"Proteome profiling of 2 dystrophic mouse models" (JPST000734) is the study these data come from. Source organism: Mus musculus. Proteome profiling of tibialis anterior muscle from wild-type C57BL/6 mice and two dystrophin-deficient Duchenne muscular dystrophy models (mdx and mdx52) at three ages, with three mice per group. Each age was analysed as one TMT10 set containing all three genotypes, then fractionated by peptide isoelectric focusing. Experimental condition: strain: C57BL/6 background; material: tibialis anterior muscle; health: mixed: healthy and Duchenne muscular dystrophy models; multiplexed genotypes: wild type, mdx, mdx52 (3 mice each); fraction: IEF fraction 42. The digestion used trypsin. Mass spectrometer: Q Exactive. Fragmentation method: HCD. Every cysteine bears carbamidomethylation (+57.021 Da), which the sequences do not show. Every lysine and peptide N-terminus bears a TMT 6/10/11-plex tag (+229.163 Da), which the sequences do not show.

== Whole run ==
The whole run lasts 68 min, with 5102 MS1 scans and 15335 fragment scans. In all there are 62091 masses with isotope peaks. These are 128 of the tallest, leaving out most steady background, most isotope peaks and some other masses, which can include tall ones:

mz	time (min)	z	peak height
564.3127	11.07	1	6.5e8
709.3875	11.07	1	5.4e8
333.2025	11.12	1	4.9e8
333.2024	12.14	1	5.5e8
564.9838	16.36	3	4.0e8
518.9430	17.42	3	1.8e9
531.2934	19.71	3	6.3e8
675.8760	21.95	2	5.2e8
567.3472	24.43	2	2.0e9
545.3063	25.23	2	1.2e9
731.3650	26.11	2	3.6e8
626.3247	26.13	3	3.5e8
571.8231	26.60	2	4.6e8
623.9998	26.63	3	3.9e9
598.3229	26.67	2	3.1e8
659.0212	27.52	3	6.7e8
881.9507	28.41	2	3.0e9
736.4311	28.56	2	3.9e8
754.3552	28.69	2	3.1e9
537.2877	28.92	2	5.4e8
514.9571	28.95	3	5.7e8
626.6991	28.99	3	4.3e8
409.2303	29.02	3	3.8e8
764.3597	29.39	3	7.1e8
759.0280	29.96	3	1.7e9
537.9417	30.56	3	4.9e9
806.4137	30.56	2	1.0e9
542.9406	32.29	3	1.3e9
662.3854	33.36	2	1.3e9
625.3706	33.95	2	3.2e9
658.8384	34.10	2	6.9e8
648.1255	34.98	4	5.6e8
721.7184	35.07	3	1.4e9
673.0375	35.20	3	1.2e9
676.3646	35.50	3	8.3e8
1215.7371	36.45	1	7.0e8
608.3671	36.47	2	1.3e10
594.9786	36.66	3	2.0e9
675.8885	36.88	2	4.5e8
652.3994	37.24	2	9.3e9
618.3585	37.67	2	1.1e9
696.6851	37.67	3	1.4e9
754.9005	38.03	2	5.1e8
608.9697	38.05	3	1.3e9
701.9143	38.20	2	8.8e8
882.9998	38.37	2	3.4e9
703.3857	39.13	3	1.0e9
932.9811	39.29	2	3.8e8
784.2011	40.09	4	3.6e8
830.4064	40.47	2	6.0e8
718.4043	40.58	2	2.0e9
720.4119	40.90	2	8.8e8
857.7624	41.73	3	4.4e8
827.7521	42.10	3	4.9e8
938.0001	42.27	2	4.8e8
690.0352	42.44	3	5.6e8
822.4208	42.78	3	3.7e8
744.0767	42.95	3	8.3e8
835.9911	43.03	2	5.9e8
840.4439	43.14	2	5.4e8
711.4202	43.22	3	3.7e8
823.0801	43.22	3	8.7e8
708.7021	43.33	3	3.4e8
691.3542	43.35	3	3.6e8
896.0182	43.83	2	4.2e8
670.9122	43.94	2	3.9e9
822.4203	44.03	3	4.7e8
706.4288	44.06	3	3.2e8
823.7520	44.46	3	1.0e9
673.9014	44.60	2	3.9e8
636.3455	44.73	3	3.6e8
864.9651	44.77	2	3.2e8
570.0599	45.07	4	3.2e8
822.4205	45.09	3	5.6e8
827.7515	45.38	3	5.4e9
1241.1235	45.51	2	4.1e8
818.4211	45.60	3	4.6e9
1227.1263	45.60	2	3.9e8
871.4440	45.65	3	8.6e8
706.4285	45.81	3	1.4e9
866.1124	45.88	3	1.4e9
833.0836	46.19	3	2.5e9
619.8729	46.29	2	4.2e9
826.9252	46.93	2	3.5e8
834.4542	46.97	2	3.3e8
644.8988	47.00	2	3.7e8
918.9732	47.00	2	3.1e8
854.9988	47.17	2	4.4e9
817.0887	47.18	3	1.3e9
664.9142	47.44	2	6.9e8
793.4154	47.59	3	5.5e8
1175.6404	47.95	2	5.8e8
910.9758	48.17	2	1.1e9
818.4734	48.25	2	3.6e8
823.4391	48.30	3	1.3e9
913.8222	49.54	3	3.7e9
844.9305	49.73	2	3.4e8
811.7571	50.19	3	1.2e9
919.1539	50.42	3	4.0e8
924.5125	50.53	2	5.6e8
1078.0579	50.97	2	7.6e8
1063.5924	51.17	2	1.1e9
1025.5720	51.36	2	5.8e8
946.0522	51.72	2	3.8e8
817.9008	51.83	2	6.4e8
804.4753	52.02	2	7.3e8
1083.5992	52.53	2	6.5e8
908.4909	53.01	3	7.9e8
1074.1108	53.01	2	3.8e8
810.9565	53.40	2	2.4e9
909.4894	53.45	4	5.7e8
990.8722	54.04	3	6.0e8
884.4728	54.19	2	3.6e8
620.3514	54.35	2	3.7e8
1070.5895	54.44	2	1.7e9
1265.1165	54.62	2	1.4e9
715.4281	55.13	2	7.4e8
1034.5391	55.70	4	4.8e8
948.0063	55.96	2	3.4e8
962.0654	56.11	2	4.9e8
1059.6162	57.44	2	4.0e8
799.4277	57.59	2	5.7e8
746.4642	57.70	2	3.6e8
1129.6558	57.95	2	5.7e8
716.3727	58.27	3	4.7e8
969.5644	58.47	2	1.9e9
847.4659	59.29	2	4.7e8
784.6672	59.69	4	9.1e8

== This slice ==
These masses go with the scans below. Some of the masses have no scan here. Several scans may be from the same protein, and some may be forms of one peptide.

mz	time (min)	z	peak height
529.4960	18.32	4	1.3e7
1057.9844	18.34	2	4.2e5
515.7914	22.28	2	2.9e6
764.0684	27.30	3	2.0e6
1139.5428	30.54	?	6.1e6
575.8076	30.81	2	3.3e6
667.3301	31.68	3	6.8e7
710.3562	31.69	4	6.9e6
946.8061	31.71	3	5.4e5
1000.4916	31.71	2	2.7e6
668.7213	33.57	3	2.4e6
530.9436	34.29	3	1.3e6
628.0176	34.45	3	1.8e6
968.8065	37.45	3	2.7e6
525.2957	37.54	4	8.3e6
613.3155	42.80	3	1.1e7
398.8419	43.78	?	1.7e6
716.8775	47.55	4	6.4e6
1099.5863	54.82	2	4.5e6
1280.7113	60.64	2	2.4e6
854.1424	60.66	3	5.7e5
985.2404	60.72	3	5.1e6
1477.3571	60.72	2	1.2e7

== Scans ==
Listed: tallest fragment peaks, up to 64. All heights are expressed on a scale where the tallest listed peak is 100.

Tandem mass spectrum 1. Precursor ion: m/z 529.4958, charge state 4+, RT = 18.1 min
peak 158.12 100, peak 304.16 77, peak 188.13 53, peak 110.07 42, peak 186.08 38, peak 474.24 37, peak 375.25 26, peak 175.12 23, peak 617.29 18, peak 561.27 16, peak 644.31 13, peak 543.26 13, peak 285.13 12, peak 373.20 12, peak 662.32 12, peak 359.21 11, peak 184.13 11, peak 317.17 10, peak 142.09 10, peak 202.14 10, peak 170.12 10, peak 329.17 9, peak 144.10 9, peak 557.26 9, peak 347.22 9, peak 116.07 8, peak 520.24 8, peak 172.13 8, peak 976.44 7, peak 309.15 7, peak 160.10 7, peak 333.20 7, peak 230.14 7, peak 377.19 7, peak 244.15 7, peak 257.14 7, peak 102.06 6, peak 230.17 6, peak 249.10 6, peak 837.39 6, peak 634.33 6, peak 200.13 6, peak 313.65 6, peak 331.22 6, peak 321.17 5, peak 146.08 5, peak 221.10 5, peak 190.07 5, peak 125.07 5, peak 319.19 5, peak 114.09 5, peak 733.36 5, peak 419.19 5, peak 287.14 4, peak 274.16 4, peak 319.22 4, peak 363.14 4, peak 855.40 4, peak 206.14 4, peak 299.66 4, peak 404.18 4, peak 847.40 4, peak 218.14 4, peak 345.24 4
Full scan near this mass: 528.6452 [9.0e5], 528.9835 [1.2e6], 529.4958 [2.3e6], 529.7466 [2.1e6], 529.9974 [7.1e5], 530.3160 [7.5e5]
Peptide candidates:
- EDSTANEHFHTPTDER: high, 99%
From: Isoform 3 of Titin (Ttn, A2ASS6-3) (or a close relative)
Fragment annotation:
304.16,y2
110.07,immonium H
474.24,b2
175.12,y1
617.29,y5
561.27,b3
644.31,b4-H2O
543.26,b3-H2O
285.13,HF internal
662.32,b4
359.21,b1
557.26,b8++
520.24,y4
976.44,b7
309.15,y5++
257.14,HF-CO internal
102.06,immonium E
230.17,intact tag
837.39,y7-H2O
634.33,a4
331.22,a1
733.36,b5
419.19,y3
287.14,y2-NH3
855.40,y7
847.40,b6

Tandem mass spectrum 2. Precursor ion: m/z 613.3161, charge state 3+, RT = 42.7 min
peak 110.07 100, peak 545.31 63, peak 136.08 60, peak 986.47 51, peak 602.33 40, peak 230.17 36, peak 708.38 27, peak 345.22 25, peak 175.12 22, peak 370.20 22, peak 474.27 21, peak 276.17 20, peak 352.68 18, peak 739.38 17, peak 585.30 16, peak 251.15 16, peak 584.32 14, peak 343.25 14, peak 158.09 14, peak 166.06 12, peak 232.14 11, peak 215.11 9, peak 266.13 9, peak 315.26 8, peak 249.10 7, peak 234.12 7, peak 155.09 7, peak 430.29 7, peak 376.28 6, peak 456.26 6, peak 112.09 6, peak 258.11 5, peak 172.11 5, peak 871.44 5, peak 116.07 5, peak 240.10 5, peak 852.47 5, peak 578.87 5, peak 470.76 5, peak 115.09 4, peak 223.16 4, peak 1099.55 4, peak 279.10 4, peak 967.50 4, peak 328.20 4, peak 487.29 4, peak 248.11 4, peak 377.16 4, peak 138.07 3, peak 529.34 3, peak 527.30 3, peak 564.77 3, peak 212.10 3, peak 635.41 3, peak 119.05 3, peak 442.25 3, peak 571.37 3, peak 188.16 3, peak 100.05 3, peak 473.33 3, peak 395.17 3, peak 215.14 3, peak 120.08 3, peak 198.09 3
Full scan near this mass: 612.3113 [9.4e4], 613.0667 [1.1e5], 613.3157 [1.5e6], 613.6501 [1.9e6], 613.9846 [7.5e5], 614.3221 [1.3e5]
Peptide candidates:
- LSDYYDIHQEIGR: high, 99%
From: Striated muscle-specific serine/threonine-protein kinase (Speg, Q62407)
Fragment annotation:
110.07,immonium H
545.31,b3
136.08,immonium Y
986.47,b6
602.33,y5
230.17,intact tag
708.38,b4
345.22,y3
175.12,y1
370.20,y6++
474.27,y4
739.38,y6
585.30,y5-NH3
251.15,IH internal
584.32,y5-H2O
343.25,b1
158.09,y1-NH3
232.14,y2
215.11,y2-NH3
266.13,HQ internal
315.26,a1
430.29,b2
456.26,y4-H2O
112.09,immonium R-NH3
258.11,QE internal
871.44,b5
240.10,QE-H2O internal
852.47,y7
223.16,IH-CO internal
1099.55,b7
279.10,DY internal
967.50,y8
328.20,y3-NH3
377.16,HQE-H2O internal
527.30,b3-H2O
395.17,HQE internal

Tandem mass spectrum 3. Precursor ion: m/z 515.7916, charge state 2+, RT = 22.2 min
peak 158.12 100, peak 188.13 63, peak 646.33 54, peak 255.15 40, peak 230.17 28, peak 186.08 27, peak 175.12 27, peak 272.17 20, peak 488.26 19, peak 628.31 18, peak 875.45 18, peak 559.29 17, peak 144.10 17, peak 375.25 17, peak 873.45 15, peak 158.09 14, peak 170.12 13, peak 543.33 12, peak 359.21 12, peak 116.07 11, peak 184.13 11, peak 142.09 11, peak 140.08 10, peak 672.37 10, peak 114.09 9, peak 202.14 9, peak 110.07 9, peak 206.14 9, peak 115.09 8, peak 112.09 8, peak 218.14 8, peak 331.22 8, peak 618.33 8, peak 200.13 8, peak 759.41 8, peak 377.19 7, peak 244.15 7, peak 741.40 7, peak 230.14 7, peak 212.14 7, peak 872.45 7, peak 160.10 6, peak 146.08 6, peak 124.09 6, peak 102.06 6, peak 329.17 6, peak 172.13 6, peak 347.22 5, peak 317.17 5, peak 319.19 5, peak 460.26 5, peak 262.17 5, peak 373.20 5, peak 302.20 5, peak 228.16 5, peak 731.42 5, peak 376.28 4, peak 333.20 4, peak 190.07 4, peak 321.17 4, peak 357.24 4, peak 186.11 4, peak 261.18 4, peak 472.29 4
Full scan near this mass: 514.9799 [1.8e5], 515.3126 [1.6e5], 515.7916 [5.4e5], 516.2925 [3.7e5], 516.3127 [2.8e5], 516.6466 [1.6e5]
Peptide candidates:
- EEASIPR: high, 99%
From: Myomegalin (Pde4dip, Q80YT7)
Fragment annotation:
646.33,b4
255.15,y2-NH3
230.17,intact tag
175.12,y1
272.17,y2
488.26,b2
628.31,b4-H2O
559.29,b3
158.09,y1-NH3
543.33,y5
359.21,b1
672.37,y6
112.09,immonium R-NH3
331.22,a1
618.33,a4
759.41,b5
741.40,b5-H2O
102.06,immonium E
460.26,a2
731.42,a5
472.29,y4

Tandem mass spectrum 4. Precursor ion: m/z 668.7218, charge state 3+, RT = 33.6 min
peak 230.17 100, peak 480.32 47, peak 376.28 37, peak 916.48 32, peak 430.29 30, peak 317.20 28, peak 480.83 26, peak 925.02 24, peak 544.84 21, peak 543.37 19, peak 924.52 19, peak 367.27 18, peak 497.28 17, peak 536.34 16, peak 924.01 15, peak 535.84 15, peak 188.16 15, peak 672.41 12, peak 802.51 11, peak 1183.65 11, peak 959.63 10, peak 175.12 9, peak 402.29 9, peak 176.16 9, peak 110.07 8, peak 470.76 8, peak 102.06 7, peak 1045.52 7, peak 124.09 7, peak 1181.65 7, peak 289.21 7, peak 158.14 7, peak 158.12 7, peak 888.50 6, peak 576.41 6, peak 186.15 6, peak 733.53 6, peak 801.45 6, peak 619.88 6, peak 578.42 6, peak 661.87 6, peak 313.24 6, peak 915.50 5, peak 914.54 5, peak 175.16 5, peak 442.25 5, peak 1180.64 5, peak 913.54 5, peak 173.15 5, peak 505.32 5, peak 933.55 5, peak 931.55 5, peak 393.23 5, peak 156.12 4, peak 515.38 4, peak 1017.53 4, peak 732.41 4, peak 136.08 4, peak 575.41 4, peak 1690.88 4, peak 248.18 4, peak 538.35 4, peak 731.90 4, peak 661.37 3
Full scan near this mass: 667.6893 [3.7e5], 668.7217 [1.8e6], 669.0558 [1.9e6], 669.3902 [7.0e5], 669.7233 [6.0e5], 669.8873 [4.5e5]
Peptide candidates:
- SLIEEDEPEKK: high, 99%
From: CCAAT/enhancer-binding protein zeta (Cebpz, P53569)
Fragment annotation:
230.17,intact tag
480.32,y4++
376.28,y1
916.48,b6
430.29,b2
317.20,b1
544.84,y5++
543.37,b3
367.27,y2++
536.34,y5-H2O++ M+1
535.84,y5-H2O++
672.41,b4
959.63,y4
402.29,a2
102.06,immonium E
1045.52,b7
289.21,a1
733.53,y2
515.38,a3
1017.53,a7

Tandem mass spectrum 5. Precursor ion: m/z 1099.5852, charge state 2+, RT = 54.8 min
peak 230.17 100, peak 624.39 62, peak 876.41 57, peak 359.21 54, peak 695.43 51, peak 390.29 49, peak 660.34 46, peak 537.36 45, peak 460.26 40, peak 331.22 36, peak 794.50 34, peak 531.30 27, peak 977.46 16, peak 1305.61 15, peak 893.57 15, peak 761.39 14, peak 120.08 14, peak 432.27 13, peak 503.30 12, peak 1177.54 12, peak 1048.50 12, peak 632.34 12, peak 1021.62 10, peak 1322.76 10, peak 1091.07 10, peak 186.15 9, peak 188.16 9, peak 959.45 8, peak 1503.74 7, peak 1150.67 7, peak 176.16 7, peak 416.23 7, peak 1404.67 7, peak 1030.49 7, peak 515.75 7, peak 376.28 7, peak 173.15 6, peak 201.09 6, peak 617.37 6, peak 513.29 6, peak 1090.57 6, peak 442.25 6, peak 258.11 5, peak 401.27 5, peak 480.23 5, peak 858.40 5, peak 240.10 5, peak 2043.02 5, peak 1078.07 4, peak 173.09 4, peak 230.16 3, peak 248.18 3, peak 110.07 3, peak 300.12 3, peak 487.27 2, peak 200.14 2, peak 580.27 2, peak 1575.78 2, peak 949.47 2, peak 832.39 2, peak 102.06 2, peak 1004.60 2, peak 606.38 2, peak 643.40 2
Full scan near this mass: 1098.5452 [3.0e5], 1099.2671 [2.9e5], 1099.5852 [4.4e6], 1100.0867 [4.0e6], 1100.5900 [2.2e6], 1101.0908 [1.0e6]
Peptide candidates: not identified

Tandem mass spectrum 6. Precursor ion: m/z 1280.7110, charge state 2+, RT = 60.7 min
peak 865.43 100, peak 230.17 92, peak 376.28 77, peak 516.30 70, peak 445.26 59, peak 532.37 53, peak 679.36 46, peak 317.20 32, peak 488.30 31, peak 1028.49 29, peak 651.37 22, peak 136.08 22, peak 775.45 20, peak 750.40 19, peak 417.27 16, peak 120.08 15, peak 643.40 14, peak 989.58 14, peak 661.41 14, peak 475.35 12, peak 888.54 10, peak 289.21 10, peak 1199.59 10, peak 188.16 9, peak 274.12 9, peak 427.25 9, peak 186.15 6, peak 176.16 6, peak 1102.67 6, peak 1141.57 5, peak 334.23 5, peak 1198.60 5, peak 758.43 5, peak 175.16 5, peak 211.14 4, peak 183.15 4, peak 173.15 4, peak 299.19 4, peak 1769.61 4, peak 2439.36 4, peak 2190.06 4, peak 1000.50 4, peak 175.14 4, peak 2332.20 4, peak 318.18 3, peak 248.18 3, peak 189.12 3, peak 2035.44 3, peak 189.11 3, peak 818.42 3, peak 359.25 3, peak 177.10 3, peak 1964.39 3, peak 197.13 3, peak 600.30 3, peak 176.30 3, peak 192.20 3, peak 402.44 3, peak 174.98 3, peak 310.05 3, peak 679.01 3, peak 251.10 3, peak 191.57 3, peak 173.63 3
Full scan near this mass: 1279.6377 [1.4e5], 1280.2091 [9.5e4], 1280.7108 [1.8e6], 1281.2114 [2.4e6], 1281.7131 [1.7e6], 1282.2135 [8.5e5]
Peptide candidates:
- SQAYADYIGFILTLNEGVK: high, 99%
From: Serine/threonine-protein phosphatase 2A activator (Ptpa, P58389)
Fragment annotation:
865.43,b6
230.17,intact tag
376.28,y1
516.30,b3
445.26,b2
532.37,y3
679.36,b4
317.20,b1
488.30,a3
1028.49,b7
651.37,a4
136.08,immonium Y
775.45,y5
750.40,b5
417.27,a2
120.08,immonium F
643.40,y4-H2O
989.58,y7
661.41,y4
475.35,y2
888.54,y6
289.21,a1
427.25,b2-H2O
1102.67,y8
1141.57,b8
1198.60,b9
758.43,y5-NH3
1000.50,a7
318.18,IGF internal
359.25,y1-NH3

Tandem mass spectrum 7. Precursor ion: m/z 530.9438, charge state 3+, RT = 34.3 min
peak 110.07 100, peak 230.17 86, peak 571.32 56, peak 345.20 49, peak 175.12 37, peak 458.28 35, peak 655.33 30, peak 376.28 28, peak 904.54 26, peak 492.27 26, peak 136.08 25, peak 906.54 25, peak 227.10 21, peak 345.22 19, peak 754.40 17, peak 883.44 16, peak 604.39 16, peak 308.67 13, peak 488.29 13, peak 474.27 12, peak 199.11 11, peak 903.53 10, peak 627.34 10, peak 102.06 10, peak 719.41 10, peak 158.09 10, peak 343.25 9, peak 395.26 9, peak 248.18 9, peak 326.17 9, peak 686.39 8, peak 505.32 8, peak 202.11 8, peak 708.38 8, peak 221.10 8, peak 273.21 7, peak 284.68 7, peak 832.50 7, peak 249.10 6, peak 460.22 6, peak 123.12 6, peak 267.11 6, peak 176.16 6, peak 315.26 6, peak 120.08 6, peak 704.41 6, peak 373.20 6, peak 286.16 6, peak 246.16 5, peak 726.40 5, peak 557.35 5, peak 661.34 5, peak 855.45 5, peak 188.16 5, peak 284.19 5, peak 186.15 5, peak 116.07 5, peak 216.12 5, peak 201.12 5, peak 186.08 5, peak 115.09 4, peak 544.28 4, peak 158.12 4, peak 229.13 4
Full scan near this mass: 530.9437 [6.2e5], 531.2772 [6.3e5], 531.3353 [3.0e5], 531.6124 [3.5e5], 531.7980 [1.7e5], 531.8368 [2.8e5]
Peptide candidates:
- N[+0.9840]FYVEHPEVAR: high, 99%
From: Probable ATP-dependent RNA helicase DDX17 (Ddx17, Q501J6)
Fragment annotation:
110.07,immonium H
230.17,intact tag
571.32,y5
345.20,b1
175.12,y1
655.33,b3
492.27,b2
136.08,immonium Y
227.10,PE internal
345.22,y3
754.40,b4
883.44,b5
474.27,y4
199.11,PE-CO internal
627.34,a3
102.06,immonium E
158.09,y1-NH3
326.17,PEV internal
708.38,y6
249.10,EH-H2O internal
267.11,EH internal
120.08,immonium F
286.16,y5++
246.16,y2
726.40,a4
855.45,a5
229.13,y2-NH3

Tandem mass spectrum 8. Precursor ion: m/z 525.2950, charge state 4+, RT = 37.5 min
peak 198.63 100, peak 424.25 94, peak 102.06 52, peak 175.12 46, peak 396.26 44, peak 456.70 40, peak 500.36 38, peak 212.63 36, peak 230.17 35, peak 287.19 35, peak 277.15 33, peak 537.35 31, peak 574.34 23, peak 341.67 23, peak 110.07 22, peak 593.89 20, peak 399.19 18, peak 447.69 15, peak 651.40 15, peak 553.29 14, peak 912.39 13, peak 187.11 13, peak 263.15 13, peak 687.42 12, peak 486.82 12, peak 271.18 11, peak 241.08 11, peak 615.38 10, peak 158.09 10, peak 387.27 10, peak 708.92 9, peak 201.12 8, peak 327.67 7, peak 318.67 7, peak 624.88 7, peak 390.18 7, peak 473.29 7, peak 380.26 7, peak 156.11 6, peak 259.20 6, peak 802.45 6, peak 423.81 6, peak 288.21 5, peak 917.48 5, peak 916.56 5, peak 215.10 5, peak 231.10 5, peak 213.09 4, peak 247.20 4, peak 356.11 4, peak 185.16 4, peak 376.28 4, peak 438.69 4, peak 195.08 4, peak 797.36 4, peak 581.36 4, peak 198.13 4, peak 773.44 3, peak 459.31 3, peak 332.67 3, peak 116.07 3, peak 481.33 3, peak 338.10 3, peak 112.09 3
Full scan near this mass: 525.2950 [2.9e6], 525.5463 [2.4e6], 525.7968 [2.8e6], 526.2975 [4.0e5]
Peptide candidates:
- GHEEDDITKDIVLR: high, 99%
From: Wolframin (Wfs1, P56695)
Fragment annotation:
424.25,b2
102.06,immonium E
175.12,y1
456.70,b6++
500.36,y4
212.63,b2++
230.17,intact tag
287.19,b1
277.15,b3++
537.35,y7++
574.34,TKD internal
341.67,b4++
110.07,immonium H
593.89,y8++
399.19,b5++
447.69,b6-H2O++
651.40,y9++
553.29,b3
912.39,b6
687.42,DITK internal
486.82,y6++
271.18,y2-NH3
615.38,y5
158.09,y1-NH3
387.27,y3
708.92,y10++
390.18,b5-H2O++
473.29,KD internal
259.20,a1
288.21,y2
797.36,b5
773.44,y11++
459.31,TK internal
332.67,b4-H2O++
112.09,immonium R-NH3

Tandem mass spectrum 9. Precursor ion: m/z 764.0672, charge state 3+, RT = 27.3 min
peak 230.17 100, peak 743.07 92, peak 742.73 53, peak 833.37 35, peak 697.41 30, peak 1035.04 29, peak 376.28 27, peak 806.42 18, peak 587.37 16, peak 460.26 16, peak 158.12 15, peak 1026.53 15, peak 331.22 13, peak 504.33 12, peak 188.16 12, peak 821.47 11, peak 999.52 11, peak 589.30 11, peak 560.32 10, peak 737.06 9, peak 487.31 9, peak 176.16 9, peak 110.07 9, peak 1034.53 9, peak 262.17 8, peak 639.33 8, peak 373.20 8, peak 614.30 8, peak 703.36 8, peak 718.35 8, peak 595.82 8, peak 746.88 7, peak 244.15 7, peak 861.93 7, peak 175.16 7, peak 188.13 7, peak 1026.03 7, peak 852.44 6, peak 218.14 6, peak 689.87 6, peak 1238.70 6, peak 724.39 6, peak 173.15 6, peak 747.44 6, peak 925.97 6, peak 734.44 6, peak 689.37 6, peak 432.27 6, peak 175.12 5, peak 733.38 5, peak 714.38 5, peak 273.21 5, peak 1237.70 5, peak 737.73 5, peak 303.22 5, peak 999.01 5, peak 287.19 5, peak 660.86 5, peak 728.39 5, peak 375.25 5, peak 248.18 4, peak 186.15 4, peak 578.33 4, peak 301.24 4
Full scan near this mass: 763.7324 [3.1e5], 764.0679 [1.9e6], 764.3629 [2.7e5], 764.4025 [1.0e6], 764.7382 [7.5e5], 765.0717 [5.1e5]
Peptide candidates:
- TEEEDKSQSFM[+15.9949]QK: high, 99%
From: Hsp90 co-chaperone Cdc37-like 1 (Cdc37l1, Q9CZP7)
Fragment annotation:
230.17,intact tag
743.07,precursor-CH4SO+++ M+1
742.73,precursor-CH4SO+++
833.37,b5
376.28,y1
587.37,y3-CH4SO
460.26,b2
331.22,b1
504.33,y2
821.47,y5-CH4SO
589.30,b3
487.31,y2-NH3
639.33,b7++
703.36,b8++
718.35,b4
595.82,b6++
746.88,b9++
244.15,y2-NH3++
734.44,y4-CH4SO
689.37,EDKS internal
432.27,a2
303.22,a1

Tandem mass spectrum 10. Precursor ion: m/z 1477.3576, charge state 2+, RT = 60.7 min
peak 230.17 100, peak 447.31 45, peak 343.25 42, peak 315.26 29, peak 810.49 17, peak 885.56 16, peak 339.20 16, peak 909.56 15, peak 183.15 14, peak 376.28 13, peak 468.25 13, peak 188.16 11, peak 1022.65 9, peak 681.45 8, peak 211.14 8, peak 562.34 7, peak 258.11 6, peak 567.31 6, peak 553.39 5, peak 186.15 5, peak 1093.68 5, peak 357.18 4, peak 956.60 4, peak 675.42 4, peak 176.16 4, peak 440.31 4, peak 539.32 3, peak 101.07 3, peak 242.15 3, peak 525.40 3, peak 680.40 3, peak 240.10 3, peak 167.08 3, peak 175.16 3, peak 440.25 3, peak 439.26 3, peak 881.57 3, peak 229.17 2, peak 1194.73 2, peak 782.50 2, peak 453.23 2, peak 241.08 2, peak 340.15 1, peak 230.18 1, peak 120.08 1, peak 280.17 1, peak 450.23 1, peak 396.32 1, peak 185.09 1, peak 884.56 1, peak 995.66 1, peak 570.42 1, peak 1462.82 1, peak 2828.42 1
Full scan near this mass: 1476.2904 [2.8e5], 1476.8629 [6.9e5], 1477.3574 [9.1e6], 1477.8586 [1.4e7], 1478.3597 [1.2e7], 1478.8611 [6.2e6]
Peptide candidates:
- IPLQEVLATPSLSASFNAPLLDAK: high, 99%
From: Dysferlin (Dysf, Q9ESD7)
Fragment annotation:
230.17,intact tag
447.31,y2
343.25,b1
315.26,a1
810.49,b5
885.56,y6
339.20,PLQ internal
909.56,b6
183.15,PL-CO internal
376.28,y1
468.25,PLQE internal
1022.65,b7
681.45,b4
211.14,PL internal
562.34,y3
258.11,QE internal
567.31,PLQEV internal
553.39,b3
1093.68,b8
357.18,QEV internal
956.60,y7
675.42,y4
440.31,b2
101.07,immonium Q
242.15,LQ internal
525.40,a3
680.40,PLQEVL internal
240.10,QE-H2O internal
167.08,PS-H2O internal
439.26,PLLD internal
881.57,a6
1194.73,b9
782.50,a5
120.08,immonium F
185.09,PS internal
1462.82,y12

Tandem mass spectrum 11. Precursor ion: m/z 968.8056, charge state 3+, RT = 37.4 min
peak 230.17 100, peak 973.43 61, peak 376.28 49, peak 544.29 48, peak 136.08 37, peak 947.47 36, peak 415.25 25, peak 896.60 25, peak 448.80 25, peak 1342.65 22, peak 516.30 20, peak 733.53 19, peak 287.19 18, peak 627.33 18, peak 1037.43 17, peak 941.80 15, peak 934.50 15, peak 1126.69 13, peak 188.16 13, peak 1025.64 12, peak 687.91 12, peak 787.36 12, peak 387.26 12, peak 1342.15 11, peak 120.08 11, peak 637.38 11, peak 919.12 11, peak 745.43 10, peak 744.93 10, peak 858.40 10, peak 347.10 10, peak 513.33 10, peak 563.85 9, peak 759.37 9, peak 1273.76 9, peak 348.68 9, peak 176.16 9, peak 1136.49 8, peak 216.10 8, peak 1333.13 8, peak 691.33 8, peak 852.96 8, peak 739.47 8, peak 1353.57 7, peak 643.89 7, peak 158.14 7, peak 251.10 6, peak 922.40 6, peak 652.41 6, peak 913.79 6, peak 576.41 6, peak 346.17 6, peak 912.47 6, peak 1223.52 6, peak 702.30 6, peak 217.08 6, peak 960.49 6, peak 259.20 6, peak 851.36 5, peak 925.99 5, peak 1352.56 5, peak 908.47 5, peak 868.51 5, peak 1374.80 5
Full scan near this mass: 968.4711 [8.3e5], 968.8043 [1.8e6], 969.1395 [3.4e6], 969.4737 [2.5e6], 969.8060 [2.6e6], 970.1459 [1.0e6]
Peptide candidates:
- GQEM[+15.9949]CADYSENTFTEYKK: high, 99%
From: Vitamin D-binding protein (Gc, P21614)
Fragment annotation:
230.17,intact tag
973.43,b7-CH4SO
376.28,y1
544.29,b3
136.08,immonium Y
947.47,precursor-CH4SO+++
415.25,b2
896.60,y3
448.80,y3++
516.30,a3
733.53,y2
287.19,b1
627.33,b4-CH4SO
1037.43,b7
934.50,y11++
1126.69,y5
1025.64,y4
687.91,y7++
787.36,b5-CH4SO
387.26,a2
120.08,immonium F
637.38,y6++
745.43,y8++ M+1
744.93,y8++
858.40,b6-CH4SO
347.10,CAD internal
513.33,y4++
563.85,y5++
1273.76,y6
1136.49,b8-CH4SO
216.10,NT internal
691.33,b4
852.96,y10++
1353.57,b10-CH4SO M+1
251.10,YS internal
922.40,b6
1223.52,b9-CH4SO
217.08,SE internal
259.20,a1
851.36,b5
925.99,y11-NH3++
1352.56,b10-CH4SO
1374.80,y7

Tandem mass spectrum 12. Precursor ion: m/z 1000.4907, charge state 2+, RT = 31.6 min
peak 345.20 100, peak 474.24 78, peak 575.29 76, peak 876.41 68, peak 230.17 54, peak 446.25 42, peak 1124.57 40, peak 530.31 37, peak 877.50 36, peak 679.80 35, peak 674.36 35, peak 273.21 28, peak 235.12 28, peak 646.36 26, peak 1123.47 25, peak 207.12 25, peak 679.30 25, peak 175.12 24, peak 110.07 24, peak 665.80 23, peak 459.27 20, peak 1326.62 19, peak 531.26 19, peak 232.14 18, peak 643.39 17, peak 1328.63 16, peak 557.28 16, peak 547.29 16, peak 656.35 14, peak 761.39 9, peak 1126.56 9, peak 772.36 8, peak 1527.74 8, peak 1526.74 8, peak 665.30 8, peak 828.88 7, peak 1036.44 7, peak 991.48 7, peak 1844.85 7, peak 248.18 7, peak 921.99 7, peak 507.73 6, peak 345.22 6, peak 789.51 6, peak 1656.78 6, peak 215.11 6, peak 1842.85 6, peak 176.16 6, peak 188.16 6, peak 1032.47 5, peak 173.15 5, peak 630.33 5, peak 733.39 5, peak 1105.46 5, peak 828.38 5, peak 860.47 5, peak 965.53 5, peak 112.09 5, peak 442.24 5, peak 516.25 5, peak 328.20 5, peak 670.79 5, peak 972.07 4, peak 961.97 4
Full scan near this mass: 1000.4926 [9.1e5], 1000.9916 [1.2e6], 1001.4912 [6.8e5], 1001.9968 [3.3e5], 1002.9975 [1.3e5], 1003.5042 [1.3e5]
Peptide candidates:
- DETVSDCSPHIANIGR: high, 99%
From: F-actin-capping protein subunit beta (Capzb, P47757)
Fragment annotation:
345.20,b1
474.24,b2
575.29,b3
876.41,b6
230.17,intact tag
446.25,a2
1124.57,y10
530.31,y5
877.50,y8
679.80,b10++ M+1
674.36,b4
235.12,PH internal
646.36,a4
1123.47,b8
207.12,PH-CO internal
679.30,b10++
175.12,y1
110.07,immonium H
459.27,y4
1326.62,y12
232.14,y2
643.39,y6
557.28,b3-H2O
547.29,a3
656.35,b4-H2O
761.39,b5
1527.74,y14 M+1
1526.74,y14
828.88,b13++ M+1
1036.44,b7
991.48,precursor-H2O++
345.22,y3
215.11,y2-NH3
733.39,a5
1105.46,b8-H2O
828.38,b13++
860.47,y8-NH3
112.09,immonium R-NH3
442.24,y4-NH3
328.20,y3-NH3

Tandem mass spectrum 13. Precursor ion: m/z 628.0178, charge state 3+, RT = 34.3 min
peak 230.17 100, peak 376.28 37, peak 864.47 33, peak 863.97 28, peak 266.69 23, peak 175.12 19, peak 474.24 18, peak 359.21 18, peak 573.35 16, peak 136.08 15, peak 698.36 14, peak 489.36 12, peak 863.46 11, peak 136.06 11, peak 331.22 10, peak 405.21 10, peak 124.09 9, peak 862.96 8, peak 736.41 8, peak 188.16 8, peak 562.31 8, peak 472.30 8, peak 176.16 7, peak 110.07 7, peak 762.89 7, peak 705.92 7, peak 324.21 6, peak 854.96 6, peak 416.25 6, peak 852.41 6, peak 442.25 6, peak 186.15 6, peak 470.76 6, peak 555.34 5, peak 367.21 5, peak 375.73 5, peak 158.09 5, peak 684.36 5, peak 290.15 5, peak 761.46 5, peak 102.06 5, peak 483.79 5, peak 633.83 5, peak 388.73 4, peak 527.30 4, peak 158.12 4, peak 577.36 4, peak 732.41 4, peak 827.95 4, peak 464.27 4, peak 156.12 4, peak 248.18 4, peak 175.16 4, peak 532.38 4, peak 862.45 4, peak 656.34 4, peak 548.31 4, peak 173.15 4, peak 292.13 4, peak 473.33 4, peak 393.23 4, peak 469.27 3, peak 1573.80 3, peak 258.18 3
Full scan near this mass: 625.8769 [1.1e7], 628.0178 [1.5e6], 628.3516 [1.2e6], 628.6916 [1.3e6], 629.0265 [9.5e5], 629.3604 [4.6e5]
Peptide candidates:
- ELTYQLEEDRK: medium, 75%
- something else: very low, 25%
Fragment annotation:
230.17,intact tag
376.28,y1
864.47,b5
266.69,y2++
359.21,b1
573.35,b3
136.08,immonium Y
331.22,a1
736.41,b4
472.30,b2
324.21,y3++
555.34,b3-H2O
102.06,immonium E
388.73,y4++
532.38,y2
258.18,y2-NH3++

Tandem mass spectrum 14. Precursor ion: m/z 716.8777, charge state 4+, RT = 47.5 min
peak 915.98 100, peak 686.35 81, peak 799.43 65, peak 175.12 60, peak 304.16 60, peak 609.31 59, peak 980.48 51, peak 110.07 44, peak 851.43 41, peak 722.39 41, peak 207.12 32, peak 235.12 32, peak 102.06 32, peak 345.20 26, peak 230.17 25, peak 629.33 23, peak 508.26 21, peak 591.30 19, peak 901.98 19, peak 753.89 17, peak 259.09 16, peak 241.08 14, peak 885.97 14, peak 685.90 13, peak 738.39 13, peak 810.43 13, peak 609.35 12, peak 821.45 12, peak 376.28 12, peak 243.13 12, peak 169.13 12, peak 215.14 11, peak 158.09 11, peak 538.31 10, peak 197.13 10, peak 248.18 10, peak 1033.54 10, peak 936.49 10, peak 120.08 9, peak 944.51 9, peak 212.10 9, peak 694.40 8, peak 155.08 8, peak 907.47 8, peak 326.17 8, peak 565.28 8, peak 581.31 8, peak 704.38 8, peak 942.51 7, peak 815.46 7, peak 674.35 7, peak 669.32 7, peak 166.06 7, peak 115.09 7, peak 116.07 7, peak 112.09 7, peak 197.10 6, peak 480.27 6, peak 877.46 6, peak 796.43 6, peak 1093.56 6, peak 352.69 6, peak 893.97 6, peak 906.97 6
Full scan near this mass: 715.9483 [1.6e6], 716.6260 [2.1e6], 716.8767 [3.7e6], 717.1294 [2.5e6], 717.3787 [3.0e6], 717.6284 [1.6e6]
Peptide candidates:
- DYTIEEIEAGRLPNPHLGPVEER via the M+1 peak: high, 99%
From: Dysferlin (Dysf, Q9ESD7)
Fragment annotation:
915.98,b14++
686.35,y6
799.43,y7
175.12,y1
304.16,y2
609.31,b3
980.48,b6
110.07,immonium H
851.43,b5
722.39,b4
207.12,PH-CO internal
235.12,PH internal
102.06,immonium E
345.20,b1
230.17,intact tag
629.33,y5
508.26,b2
591.30,b3-H2O
753.89,b11++
259.09,EE internal
241.08,EE-H2O internal
885.97,y16++
810.43,b12++
821.45,y15++
243.13,IE internal
169.13,PV-CO internal
215.14,TI internal
158.09,y1-NH3
197.13,PV internal
1033.54,y9
936.49,y8
212.10,PN internal
694.40,a4
155.08,GP internal
907.47,b14-NH3++
326.17,PVE internal
581.31,a3
704.38,b4-H2O
942.51,y17++
669.32,y6-NH3
112.09,immonium R-NH3
480.27,a2
877.46,y16-NH3++
1093.56,b7
906.97,b14-H2O++

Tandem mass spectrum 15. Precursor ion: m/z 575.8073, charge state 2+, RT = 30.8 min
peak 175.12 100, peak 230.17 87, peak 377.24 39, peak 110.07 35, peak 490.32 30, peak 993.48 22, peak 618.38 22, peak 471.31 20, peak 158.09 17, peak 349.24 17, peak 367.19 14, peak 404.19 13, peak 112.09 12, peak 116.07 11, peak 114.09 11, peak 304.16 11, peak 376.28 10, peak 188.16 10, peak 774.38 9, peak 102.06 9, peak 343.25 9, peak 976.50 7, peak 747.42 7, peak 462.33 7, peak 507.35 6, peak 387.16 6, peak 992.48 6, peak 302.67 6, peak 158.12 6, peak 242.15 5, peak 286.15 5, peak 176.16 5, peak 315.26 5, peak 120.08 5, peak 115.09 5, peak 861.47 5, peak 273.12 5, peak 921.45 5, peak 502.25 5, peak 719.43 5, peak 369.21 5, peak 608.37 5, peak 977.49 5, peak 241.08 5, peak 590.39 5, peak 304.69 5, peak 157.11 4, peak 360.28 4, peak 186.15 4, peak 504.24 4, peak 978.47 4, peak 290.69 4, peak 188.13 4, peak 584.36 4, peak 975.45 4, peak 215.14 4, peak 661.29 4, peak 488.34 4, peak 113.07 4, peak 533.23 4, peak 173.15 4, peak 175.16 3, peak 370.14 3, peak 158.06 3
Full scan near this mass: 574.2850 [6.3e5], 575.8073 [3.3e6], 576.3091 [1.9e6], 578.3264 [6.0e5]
Peptide candidates:
- FLQENDR: high, 99%
From: Nucleolar complex protein 2 homolog (Noc2l, Q9WV70)
Fragment annotation:
175.12,y1
230.17,intact tag
377.24,b1
490.32,b2
618.38,b3
158.09,y1-NH3
349.24,a1
404.19,y3
112.09,immonium R-NH3
774.38,y6
102.06,immonium E
976.50,b6
747.42,b4
462.33,a2
387.16,y3-NH3
242.15,LQ internal
120.08,immonium F
861.47,b5
273.12,y2-NH3
719.43,a4
590.39,a3
157.11,y1-H2O
661.29,y5
533.23,y4

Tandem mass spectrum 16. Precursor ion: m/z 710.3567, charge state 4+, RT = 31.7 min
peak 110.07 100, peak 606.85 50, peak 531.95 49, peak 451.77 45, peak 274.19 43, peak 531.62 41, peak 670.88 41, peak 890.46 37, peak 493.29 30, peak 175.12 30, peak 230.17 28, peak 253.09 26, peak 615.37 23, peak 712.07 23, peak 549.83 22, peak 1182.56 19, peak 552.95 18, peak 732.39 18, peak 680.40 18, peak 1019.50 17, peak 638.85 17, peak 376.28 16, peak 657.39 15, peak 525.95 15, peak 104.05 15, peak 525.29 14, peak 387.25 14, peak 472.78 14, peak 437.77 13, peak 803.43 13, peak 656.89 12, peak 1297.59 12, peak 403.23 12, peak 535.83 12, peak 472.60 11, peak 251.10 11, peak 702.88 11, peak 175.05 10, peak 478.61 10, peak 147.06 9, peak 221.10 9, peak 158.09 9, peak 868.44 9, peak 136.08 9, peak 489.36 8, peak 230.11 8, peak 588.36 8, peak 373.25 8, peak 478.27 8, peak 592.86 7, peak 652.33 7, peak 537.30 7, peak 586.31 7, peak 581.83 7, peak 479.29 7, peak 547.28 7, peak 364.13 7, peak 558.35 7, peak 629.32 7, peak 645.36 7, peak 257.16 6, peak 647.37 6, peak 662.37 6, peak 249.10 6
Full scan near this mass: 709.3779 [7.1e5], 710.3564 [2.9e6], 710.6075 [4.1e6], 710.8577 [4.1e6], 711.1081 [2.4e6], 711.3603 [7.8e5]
Peptide candidates:
- GKEEM[+15.9949]LNQHDYESASLQ[+0.9840]EVR: high, 98%
From: Alpha-actinin-3 (Actn3, O88990)
Fragment annotation:
110.07,immonium H
451.77,b4++
274.19,y2
890.46,y8
175.12,y1
230.17,intact tag
253.09,HD internal
1182.56,y10
552.95,b10+++
732.39,y6
1019.50,y9
638.85,b7++
104.05,immonium M
525.29,b5++
387.25,b3++
803.43,y7
1297.59,y11
403.23,y3
702.88,b8++
158.09,y1-NH3
136.08,immonium Y
581.83,b6++
645.36,y5
257.16,y2-NH3

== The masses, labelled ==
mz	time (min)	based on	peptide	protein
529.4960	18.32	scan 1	EDSTANEHFHTPTDER	Ttn (or a close relative)
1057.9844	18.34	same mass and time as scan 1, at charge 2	EDSTANEHFHTPTDER	Ttn (or a close relative)
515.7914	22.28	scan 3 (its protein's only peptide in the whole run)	EEASIPR	Pde4dip (rests on one peptide)
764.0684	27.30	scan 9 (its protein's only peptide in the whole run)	TEEEDKSQSFM[+15.9949]QK	Cdc37l1 (rests on one peptide)
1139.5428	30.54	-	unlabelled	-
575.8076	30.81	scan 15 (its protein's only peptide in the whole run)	FLQENDR	Noc2l (rests on one peptide)
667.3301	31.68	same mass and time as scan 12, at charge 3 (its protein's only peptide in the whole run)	DETVSDCSPHIANIGR	Capzb (rests on one peptide)
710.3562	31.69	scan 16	GKEEM[+15.9949]LNQHDYESASLQ[+0.9840]EVR	Actn3
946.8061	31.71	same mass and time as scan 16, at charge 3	GKEEM[+15.9949]LNQHDYESASLQ[+0.9840]EVR	Actn3
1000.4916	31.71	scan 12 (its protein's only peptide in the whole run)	DETVSDCSPHIANIGR	Capzb (rests on one peptide)
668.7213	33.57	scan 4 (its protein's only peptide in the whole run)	SLIEEDEPEKK	Cebpz (rests on one peptide)
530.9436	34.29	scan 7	N[+0.9840]FYVEHPEVAR	Ddx17
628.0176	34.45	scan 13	ELTYQLEEDRK (uncertain)	-
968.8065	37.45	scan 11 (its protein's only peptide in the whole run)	GQEM[+15.9949]CADYSENTFTEYKK	Gc (rests on one peptide)
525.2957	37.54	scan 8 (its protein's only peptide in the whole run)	GHEEDDITKDIVLR	Wfs1 (rests on one peptide)
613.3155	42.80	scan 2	LSDYYDIHQEIGR	Speg
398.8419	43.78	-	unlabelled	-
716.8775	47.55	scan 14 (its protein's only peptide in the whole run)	DYTIEEIEAGRLPNPHLGPVEER via the M+1 peak	Dysf (rests on one peptide)
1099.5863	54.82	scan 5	unlabelled	-
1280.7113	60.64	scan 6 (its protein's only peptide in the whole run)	SQAYADYIGFILTLNEGVK	Ptpa (rests on one peptide)
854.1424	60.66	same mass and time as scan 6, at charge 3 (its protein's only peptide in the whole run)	SQAYADYIGFILTLNEGVK	Ptpa (rests on one peptide)
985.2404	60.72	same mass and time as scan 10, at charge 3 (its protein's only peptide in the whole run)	IPLQEVLATPSLSASFNAPLLDAK	Dysf (rests on one peptide)
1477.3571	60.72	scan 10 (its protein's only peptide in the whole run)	IPLQEVLATPSLSASFNAPLLDAK	Dysf (rests on one peptide)

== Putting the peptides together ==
- Scans 10 and 14: 2 peptides of Dysferlin (Dysf, Q9ESD7). These scans cover residues 86-109 and 1737-1759 of its 2090 residues.